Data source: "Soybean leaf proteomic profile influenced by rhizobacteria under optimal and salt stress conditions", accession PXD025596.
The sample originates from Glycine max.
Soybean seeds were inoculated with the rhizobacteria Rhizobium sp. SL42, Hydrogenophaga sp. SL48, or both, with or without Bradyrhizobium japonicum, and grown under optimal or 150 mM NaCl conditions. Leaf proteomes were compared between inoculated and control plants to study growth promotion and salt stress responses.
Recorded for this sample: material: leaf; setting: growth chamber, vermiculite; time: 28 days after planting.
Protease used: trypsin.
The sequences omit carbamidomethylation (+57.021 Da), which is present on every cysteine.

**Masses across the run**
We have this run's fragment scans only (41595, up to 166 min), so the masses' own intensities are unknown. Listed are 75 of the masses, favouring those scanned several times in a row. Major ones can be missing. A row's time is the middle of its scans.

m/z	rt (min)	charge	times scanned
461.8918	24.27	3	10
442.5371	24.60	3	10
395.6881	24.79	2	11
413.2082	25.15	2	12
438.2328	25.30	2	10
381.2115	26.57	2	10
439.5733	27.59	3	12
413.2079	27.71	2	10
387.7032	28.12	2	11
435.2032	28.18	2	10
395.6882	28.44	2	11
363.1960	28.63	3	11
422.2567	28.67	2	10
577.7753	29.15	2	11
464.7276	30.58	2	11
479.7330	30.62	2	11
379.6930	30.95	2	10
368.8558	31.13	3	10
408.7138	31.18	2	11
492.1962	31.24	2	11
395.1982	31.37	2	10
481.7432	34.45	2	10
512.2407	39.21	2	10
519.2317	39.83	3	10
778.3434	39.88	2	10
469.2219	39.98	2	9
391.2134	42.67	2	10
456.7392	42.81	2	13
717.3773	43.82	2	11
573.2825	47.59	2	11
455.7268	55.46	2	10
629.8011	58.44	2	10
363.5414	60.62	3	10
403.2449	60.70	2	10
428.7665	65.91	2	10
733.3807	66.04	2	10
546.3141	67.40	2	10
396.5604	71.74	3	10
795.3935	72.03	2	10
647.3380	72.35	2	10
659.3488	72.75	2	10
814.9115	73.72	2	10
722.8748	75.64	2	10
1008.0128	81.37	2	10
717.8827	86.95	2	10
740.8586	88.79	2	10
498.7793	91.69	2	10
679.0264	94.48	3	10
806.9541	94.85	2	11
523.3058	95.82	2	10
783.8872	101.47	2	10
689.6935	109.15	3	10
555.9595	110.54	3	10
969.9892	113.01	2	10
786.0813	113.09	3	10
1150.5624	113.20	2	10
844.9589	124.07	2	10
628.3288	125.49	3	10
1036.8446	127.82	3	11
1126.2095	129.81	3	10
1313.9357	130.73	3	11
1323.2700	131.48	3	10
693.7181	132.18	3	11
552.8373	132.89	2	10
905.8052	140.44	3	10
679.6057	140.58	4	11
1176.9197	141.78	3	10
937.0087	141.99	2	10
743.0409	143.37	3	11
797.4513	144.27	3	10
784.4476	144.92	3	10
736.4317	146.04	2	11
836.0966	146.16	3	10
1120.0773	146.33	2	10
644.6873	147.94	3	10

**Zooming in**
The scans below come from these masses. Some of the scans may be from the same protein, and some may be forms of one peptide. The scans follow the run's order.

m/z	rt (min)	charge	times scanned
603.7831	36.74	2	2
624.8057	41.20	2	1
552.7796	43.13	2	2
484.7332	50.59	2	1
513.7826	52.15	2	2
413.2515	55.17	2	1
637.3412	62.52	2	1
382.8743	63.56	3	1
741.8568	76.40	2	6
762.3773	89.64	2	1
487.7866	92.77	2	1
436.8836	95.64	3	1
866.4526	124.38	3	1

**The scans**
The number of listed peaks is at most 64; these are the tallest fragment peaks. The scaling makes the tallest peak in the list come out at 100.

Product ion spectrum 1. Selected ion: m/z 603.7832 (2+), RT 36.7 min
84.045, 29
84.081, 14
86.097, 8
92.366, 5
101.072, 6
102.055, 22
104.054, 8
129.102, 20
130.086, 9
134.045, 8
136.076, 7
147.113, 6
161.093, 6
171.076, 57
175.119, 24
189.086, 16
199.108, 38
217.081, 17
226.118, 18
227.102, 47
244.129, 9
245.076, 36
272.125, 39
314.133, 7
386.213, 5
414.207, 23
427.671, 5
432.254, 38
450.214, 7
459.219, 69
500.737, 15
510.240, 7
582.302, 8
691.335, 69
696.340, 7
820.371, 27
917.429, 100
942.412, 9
Top candidate: STTPESGDAVSR (99%)
Interpreted peaks: y1 = 175.12 | y4 = 432.25 | y7 = 691.34 | y8 = 820.37 | y9 = 917.43 | y9++ = 459.22 | b2 = 189.09 | y9-H2O++ = 450.21 | y10-H2O++ = 500.74 | b2-H2O = 171.08 | b3-H2O = 272.13 | a2 = 161.09 | internal TP = 199.11 | internal ES = 217.08 | internal PE = 227.10 | internal PES = 314.13 | imm(E-H2O) = 84.05 | imm(E) = 102.06

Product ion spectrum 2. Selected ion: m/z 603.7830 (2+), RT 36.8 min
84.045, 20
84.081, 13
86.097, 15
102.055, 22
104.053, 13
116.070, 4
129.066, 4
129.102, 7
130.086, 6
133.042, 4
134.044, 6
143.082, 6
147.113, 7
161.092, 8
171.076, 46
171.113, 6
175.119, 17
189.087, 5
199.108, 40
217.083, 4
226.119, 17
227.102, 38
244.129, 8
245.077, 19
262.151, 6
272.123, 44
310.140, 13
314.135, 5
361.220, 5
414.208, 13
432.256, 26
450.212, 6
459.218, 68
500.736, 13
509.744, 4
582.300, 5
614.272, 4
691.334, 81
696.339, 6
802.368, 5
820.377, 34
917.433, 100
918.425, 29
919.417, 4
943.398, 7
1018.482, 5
The same precursor as scan 1 and at about the same time. Shared peaks include scan 1's b2, y1, y4, y7, y8, y9 and y9++.
Top candidate: STTPESGDAVSR (99%)
Interpreted peaks: y1 = 175.12 | y2 = 262.15 | y3 = 361.22 | y4 = 432.26 | y7 = 691.33 | y8 = 820.38 | y9 = 917.43 | y9++ = 459.22 | y10 = 1018.48 | y10++ = 509.74 | b2 = 189.09 | y8-H2O = 802.37 | y9-H2O++ = 450.21 | y10-H2O++ = 500.74 | b2-H2O = 171.08 | b3-H2O = 272.12 | a2 = 161.09 | internal AV = 171.11 | internal TP = 199.11 | internal ES = 217.08 | internal PE = 227.10 | internal PES = 314.14 | imm(E-H2O) = 84.05 | imm(E) = 102.06

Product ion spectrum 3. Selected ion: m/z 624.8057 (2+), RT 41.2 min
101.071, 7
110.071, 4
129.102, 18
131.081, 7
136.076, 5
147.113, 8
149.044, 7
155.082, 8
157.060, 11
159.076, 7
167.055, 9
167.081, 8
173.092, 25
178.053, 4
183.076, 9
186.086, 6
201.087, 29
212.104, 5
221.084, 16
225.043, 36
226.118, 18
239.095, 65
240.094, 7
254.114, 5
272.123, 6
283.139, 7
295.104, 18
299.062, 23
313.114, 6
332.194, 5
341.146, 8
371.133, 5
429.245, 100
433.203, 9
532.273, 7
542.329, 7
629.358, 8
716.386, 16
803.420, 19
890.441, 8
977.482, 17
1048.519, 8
Top candidate: EAASSSSSLPGGAK (99%)
Interpreted peaks: y1 = 147.11 | y4 = 332.19 | y5 = 429.25 | y6 = 542.33 | y7 = 629.36 | y8 = 716.39 | y9 = 803.42 | y10 = 890.44 | y11 = 977.48 | y12 = 1048.52 | b2 = 201.09 | b3 = 272.12 | y1-H2O = 129.10 | b2-H2O = 183.08 | b3-H2O = 254.11 | b4-H2O = 341.15 | a2 = 173.09 | internal AS-CO = 131.08 | internal PG = 155.08 | internal AS = 159.08 | internal GGA = 186.09 | internal PGG = 212.10 | internal PGGA = 283.14

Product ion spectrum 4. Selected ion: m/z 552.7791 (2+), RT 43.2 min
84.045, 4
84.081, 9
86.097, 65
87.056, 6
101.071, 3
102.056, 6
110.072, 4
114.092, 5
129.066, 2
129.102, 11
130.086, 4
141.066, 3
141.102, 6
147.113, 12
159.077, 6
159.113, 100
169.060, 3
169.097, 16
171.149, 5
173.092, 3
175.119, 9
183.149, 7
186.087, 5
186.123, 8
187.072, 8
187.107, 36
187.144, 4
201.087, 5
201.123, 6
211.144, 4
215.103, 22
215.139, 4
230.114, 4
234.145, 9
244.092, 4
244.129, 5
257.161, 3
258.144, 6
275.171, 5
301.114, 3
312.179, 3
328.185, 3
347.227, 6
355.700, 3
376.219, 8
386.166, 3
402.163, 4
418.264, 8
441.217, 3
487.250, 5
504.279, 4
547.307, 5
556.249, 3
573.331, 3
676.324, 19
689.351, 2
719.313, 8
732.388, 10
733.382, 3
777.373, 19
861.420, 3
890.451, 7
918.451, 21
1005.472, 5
Top candidate: VDLTGDQTQK (99%)
Interpreted peaks: y1 = 147.11 | y2 = 275.17 | y3 = 376.22 | y4 = 504.28 | y6 = 676.32 | y7 = 777.37 | y8 = 890.45 | b2 = 215.10 | b3 = 328.19 | y1-H2O = 129.10 | y1-NH3 = 130.09 | y2-H2O = 257.16 | y2-NH3 = 258.14 | y4-NH3 = 487.25 | a2 = 187.11 | internal GDQ = 301.11 | internal TGDQ = 402.16 | imm(Q-NH3) = 84.05 | imm(K-NH3) = 84.08 | imm(L/I) = 86.10 | imm(Q) = 101.07
Apparently also in the isolation window: SVGEGQEALSK [z=2] - y2 = 234.15 | b3 = 244.13 | y3 = 347.23 | y4 = 418.26 | y5 = 547.31 | y7 = 732.39 | y9 = 918.45

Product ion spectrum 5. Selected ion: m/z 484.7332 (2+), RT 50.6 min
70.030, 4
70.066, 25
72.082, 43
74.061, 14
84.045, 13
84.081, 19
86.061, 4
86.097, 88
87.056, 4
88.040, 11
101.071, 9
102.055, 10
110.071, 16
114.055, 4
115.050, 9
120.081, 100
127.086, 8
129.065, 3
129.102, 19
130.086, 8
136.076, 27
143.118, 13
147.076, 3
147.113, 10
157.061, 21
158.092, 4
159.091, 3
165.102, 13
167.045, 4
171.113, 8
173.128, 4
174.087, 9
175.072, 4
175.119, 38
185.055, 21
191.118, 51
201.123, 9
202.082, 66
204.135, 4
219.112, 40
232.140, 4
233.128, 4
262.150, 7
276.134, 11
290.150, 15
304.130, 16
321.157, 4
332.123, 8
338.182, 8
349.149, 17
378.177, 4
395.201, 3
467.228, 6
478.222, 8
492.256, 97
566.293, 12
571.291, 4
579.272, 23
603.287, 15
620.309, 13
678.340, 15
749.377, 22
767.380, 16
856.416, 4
Top candidate: SNFQPYGR (99%)
Interpreted peaks: y1 = 175.12 | y2 = 232.14 | y3 = 395.20 | y4 = 492.26 | y5 = 620.31 | y6 = 767.38 | b2 = 202.08 | b3 = 349.15 | y1-NH3 = 158.09 | y3-NH3 = 378.18 | y5-NH3 = 603.29 | b2-NH3 = 185.06 | b3-NH3 = 332.12 | a2 = 174.09 | a3 = 321.16 | internal FQ = 276.13 | imm(P) = 70.07 | imm(Q-NH3) = 84.05 | imm(N) = 87.06 | imm(Q) = 101.07 | imm(F) = 120.08 | imm(Y) = 136.08
Apparently also in the isolation window: AFAVTSESR [z=2] - b2 = 219.11 | y2 = 262.15 | b3 = 290.15 | y4 = 478.22 | y5 = 579.27 | y6 = 678.34 | y7 = 749.38

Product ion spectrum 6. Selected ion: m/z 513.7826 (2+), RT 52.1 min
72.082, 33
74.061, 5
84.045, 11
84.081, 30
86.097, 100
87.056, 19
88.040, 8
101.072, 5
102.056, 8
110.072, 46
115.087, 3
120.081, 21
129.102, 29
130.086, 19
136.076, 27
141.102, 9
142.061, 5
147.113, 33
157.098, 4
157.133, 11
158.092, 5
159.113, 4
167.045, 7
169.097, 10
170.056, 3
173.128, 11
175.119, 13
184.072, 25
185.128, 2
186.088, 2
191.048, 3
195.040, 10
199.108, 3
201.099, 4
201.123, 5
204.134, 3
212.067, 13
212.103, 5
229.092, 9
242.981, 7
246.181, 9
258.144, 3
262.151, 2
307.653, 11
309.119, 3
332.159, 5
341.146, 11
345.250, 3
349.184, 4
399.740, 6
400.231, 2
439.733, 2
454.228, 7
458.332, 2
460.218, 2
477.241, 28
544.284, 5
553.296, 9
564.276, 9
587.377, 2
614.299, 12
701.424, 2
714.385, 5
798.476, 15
Top candidate: NNPNELVVK (99%)
Interpreted peaks: y1 = 147.11 | y2 = 246.18 | y3 = 345.25 | y4 = 458.33 | y5 = 587.38 | y6 = 701.42 | y7 = 798.48 | y7++ = 399.74 | b2 = 229.09 | y1-H2O = 129.10 | y1-NH3 = 130.09 | b2-NH3 = 212.07 | b3-NH3 = 309.12 | a1 = 87.06 | a2 = 201.10 | internal PNE = 341.15 | internal PNEL = 454.23 | internal PNELV = 553.30 | imm(V) = 72.08 | imm(E-H2O) = 84.05 | imm(K-NH3) = 84.08 | imm(L/I) = 86.10 | imm(E) = 102.06

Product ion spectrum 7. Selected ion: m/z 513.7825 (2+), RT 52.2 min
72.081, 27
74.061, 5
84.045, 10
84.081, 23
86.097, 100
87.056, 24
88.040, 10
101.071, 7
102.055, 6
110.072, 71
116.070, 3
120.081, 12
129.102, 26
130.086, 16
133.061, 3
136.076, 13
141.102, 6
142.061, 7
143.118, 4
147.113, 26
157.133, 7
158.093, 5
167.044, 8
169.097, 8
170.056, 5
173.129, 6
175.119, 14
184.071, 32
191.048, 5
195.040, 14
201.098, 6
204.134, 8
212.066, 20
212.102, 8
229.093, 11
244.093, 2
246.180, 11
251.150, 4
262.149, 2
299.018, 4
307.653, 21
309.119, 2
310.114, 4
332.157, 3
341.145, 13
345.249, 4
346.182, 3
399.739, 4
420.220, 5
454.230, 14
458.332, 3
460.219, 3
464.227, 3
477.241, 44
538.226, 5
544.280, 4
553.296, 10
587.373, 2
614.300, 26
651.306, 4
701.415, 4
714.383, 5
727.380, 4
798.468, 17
The same precursor as scan 6 and at about the same time. The peaks in common include scan 6's y1, y2, y3, y4, y5, y6, y7 and y7++.
Top candidate: NNPNELVVK (99%)
Interpreted peaks: y1 = 147.11 | y2 = 246.18 | y3 = 345.25 | y4 = 458.33 | y5 = 587.37 | y6 = 701.42 | y7 = 798.47 | y7++ = 399.74 | b2 = 229.09 | y1-H2O = 129.10 | y1-NH3 = 130.09 | b2-NH3 = 212.07 | b3-NH3 = 309.12 | a1 = 87.06 | a2 = 201.10 | internal PNE = 341.15 | internal PNEL = 454.23 | internal PNELV = 553.30 | imm(V) = 72.08 | imm(E-H2O) = 84.05 | imm(K-NH3) = 84.08 | imm(L/I) = 86.10 | imm(E) = 102.06

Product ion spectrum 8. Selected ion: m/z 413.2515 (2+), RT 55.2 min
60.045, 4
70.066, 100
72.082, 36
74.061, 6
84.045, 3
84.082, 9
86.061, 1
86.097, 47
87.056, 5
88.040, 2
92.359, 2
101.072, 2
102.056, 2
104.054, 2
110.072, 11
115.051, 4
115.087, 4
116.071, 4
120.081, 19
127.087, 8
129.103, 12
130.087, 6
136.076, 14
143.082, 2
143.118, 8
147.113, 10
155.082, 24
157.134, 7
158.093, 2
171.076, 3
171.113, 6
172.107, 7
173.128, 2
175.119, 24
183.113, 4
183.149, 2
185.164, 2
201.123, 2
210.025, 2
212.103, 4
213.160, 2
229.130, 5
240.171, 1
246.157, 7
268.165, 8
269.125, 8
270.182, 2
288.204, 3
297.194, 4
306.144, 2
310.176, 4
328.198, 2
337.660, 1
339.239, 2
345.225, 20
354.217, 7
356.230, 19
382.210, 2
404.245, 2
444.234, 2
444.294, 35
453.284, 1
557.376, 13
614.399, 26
Top candidate: GGPGLVVAR (99%)
Interpreted peaks: y1 = 175.12 | y2 = 246.16 | y3 = 345.23 | y4 = 444.29 | y5 = 557.38 | y6 = 614.40 | y7++ = 356.23 | b2 = 115.05 | b3 = 212.10 | b4 = 269.13 | b5 = 382.21 | y1-NH3 = 158.09 | y2-NH3 = 229.13 | y3-NH3 = 328.20 | a2 = 87.06 | a5 = 354.22 | prec-H2O++ = 404.25 | internal GP-CO = 127.09 | internal GL-CO = 143.12 | internal GP = 155.08 | internal GL = 171.11 | internal LV-CO = 185.16 | internal LV = 213.16 | internal PGL = 268.17 | internal GLV = 270.18 | imm(P) = 70.07 | imm(V) = 72.08 | imm(L/I) = 86.10

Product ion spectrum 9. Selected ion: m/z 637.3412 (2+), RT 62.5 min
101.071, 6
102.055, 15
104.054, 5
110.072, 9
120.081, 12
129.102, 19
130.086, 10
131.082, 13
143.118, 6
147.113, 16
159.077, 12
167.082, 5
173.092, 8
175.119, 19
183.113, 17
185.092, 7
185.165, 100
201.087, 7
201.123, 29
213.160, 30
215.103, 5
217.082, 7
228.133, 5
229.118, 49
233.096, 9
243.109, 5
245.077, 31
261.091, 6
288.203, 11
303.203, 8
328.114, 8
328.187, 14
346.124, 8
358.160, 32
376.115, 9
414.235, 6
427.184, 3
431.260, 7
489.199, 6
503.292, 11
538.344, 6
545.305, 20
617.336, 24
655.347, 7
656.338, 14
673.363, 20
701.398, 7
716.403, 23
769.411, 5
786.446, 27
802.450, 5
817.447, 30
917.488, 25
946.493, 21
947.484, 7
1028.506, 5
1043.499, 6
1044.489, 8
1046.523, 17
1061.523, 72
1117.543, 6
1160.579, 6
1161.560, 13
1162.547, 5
Top candidate: LVDETVNSQLR (99%)
Interpreted peaks: y1 = 175.12 | y2 = 288.20 | y4 = 503.29 | y5 = 617.34 | y6 = 716.40 | y7 = 817.45 | y8 = 946.49 | y9 = 1061.52 | y10 = 1160.58 | b2 = 213.16 | b3 = 328.19 | y9-H2O = 1043.50 | y9-NH3 = 1044.49 | a2 = 185.17 | internal DET-H2O = 328.11 | internal DET = 346.12 | imm(Q) = 101.07 | imm(E) = 102.06
Apparently also in the isolation window: LDEMLQNQGVK [z=2] - y1 = 147.11 | b2 = 229.12 | y3 = 303.20 | b3 = 358.16 | y4 = 431.26 | b4 = 489.20 | y5 = 545.31 | y6 = 673.36 | y7 = 786.45 | y8 = 917.49 | y9 = 1046.52 | y10 = 1161.56

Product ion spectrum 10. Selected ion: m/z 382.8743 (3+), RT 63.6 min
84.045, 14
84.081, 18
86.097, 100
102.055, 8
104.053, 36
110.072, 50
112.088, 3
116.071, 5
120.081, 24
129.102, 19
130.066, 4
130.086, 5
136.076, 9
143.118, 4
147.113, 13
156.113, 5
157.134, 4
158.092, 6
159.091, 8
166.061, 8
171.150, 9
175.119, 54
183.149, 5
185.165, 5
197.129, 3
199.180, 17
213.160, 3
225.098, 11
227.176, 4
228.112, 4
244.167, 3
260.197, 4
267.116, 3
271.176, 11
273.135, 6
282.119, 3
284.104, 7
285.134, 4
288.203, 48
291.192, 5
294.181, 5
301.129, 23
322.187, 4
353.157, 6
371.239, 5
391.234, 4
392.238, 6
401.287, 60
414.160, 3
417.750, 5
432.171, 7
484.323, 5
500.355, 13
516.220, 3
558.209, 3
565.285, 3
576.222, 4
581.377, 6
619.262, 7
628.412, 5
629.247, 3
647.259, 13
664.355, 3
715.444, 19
Top candidate: MYHSGAVLLR (99%)
Interpreted peaks: y1 = 175.12 | y2 = 288.20 | y3 = 401.29 | y4 = 500.36 | y6 = 628.41 | y7 = 715.44 | b3 = 432.17 | b5 = 576.22 | b6 = 647.26 | y1-NH3 = 158.09 | y2-NH3 = 271.18 | y8-H2O++ = 417.75 | b3-H2O = 414.16 | b5-H2O = 558.21 | b6-H2O = 629.25 | a2 = 267.12 | a6 = 619.26 | internal VL-CO = 185.17 | internal LL-CO = 199.18 | internal VL = 213.16 | internal HS = 225.10 | internal LL = 227.18 | internal YH-CO = 273.14 | internal HSG = 282.12 | internal YH = 301.13 | internal HSGA = 353.16 | imm(L/I) = 86.10 | imm(M) = 104.05 | imm(H) = 110.07 | imm(R-NH3) = 112.09 | imm(Y) = 136.08

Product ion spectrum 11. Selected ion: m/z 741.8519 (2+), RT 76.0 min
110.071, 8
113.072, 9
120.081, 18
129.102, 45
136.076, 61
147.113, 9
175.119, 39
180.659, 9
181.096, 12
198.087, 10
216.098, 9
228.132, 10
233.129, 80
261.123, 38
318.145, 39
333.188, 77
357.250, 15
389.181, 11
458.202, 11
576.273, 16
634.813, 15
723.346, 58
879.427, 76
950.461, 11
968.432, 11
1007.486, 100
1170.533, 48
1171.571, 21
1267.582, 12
Top candidate: GGTPYGAGVFAGDGTR (99%)
Interpreted peaks: y1 = 175.12 | y3 = 333.19 | y6 = 576.27 | y7 = 723.35 | y9 = 879.43 | y10 = 950.46 | y11 = 1007.49 | y12 = 1170.53 | y13 = 1267.58 | b3 = 216.10 | b3-H2O = 198.09 | b5-H2O = 458.20 | internal AGV = 228.13 | internal PY-CO = 233.13 | internal PY = 261.12 | internal PYG = 318.15 | internal PYGA = 389.18 | imm(F) = 120.08 | imm(Y) = 136.08

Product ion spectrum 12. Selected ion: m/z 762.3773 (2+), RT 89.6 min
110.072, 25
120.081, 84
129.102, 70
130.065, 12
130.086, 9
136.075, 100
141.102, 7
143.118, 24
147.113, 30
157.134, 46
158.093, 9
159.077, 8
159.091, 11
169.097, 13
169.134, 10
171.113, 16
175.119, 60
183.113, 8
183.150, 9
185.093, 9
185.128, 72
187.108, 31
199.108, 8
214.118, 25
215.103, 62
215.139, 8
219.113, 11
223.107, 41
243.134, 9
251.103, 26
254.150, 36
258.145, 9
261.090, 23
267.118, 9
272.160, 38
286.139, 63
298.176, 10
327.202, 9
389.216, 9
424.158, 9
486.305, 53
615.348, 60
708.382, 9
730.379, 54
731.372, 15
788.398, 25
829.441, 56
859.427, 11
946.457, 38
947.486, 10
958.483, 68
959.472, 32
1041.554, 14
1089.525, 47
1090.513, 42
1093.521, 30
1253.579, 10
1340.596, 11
Top candidate: LASYMEVDEPTLR (99%)
Interpreted peaks: y1 = 175.12 | y4 = 486.31 | y5 = 615.35 | y6 = 730.38 | y7 = 829.44 | y8 = 958.48 | y9 = 1089.53 | b2 = 185.13 | b3 = 272.16 | y1-NH3 = 158.09 | b3-H2O = 254.15 | a2 = 157.13 | internal AS = 159.08 | internal PT-CO = 171.11 | internal VD-CO = 187.11 | internal PT = 199.11 | internal VD = 215.10 | internal TL = 215.14 | internal SY-CO = 223.11 | internal SY = 251.10 | internal ME = 261.09 | imm(Y) = 136.08

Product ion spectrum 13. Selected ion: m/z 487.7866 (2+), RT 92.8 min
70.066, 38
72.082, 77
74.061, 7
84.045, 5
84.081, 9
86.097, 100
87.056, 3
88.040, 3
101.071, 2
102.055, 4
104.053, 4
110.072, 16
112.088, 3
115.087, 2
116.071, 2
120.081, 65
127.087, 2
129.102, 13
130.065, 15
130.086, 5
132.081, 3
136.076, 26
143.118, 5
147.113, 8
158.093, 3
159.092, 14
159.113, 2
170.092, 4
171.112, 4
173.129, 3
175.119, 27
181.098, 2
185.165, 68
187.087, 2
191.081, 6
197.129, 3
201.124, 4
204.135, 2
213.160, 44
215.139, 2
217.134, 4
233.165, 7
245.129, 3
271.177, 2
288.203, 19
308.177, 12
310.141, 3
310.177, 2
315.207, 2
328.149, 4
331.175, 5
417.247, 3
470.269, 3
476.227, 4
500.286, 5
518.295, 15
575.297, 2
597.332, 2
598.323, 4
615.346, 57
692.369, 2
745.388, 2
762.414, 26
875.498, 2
Top candidate: VLFPTELR (99%)
Interpreted peaks: y1 = 175.12 | y2 = 288.20 | y3 = 417.25 | y4 = 518.30 | y5 = 615.35 | y5++ = 308.18 | y6 = 762.41 | y7 = 875.50 | b2 = 213.16 | y1-NH3 = 158.09 | y2-NH3 = 271.18 | y4-H2O = 500.29 | y5-H2O = 597.33 | y5-NH3 = 598.32 | y6-NH3 = 745.39 | a2 = 185.17 | internal FP-CO = 217.13 | internal FP = 245.13 | internal PTE-H2O = 310.14 | internal PTE = 328.15 | imm(P) = 70.07 | imm(V) = 72.08 | imm(T) = 74.06 | imm(E-H2O) = 84.05 | imm(L/I) = 86.10 | imm(E) = 102.06 | imm(R-NH3) = 112.09 | imm(F) = 120.08

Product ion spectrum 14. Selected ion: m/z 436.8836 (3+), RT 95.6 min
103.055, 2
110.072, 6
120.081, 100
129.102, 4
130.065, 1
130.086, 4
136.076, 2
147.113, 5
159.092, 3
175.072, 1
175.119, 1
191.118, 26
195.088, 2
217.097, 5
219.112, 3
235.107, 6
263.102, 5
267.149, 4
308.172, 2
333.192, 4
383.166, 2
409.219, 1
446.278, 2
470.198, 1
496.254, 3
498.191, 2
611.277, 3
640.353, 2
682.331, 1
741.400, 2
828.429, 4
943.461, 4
Top candidate: AFFDSTGHLWK (99%)
Interpreted peaks: y1 = 147.11 | y2 = 333.19 | y3 = 446.28 | y5 = 640.35 | y6 = 741.40 | y7 = 828.43 | y8 = 943.46 | b2 = 219.11 | y1-H2O = 129.10 | y1-NH3 = 130.09 | a2 = 191.12 | internal GH = 195.09 | internal FD-CO = 235.11 | internal FD = 263.10 | internal GHL = 308.17 | internal STGH = 383.17 | internal TGHL = 409.22 | imm(H) = 110.07 | imm(F) = 120.08 | imm(W) = 159.09

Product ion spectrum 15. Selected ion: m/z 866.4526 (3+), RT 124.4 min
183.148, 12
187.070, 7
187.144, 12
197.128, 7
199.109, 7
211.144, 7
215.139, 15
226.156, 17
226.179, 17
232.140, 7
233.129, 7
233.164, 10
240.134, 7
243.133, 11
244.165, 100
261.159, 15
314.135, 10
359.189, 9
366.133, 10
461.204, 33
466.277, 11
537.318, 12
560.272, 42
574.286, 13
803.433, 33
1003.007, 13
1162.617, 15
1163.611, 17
Top candidate: IPTDFISESFGLKPYVPAYLDPK (90%)
Interpreted peaks: y2 = 244.17 | y3 = 359.19 | y7 = 803.43 | y10 = 1162.62 | b2 = 211.14 | b5 = 574.29 | y2-H2O = 226.16 | a2 = 183.15 | internal PTD = 314.14 | internal PTDF = 461.20 | internal PAYLD = 560.27 | y10 M+1 = 1163.61

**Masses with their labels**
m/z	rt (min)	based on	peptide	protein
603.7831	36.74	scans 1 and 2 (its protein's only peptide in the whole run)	STTPESGDAVSR	Agmatine deiminase (I1MTB1) (rests on one peptide)
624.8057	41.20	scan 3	EAASSSSSLPGGAK	NAD(P)H dehydrogenase (quinone) (I1J8X9)
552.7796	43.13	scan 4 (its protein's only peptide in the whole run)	VDLTGDQTQK	peptidylprolyl isomerase (I1LQA2) (rests on one peptide)
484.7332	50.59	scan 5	SNFQPYGR	GDSL esterase/lipase (A0A0R4J4Z9)
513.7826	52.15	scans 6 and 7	NNPNELVVK	Aldehyde oxidase GLOX (I1JT53)
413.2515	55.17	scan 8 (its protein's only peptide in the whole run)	GGPGLVVAR	Nitrile-specifier protein 5 (I1KU18) (rests on one peptide)
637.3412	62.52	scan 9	LVDETVNSQLR	Eukaryotic translation initiation factor 3 subunit L (I1K9A0)
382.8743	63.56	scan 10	MYHSGAVLLR	Aldehyde oxidase GLOX (I1JT53)
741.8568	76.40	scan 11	GGTPYGAGVFAGDGTR	NAD(P)H dehydrogenase (quinone) (I1J8X9)
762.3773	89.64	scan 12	LASYMEVDEPTLR	Eukaryotic translation initiation factor 3 subunit L (I1K9A0)
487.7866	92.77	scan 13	VLFPTELR	Aldehyde oxidase GLOX (I1JT53)
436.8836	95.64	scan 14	AFFDSTGHLWK	NAD(P)H dehydrogenase (quinone) (I1J8X9)
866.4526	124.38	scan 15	IPTDFISESFGLKPYVPAYLDPK	GDSL esterase/lipase (A0A0R4J4Z9)

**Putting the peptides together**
- Scans 3, 11 and 14: 3 peptides of NAD(P)H dehydrogenase (quinone) (LOC100811224, I1J8X9). These scans cover residues 53-66, 156-166 and 225-240 of its 267 residues.
- Scans 5 and 15: 2 peptides of GDSL esterase/lipase (LOC100804416, A0A0R4J4Z9). These scans cover residues 58-65 and 81-103 of its 358 residues.
- Scans 6, 7, 10 and 13: 3 peptides of Aldehyde oxidase GLOX (LOC100784385, I1JT53). These scans cover residues 64-72, 371-380 and 400-407 of its 530 residues.
- Scans 9 and 12: 2 peptides of Eukaryotic translation initiation factor 3 subunit L (LOC100786533, I1K9A0). These scans cover residues 338-348 and 435-447 of its 516 residues.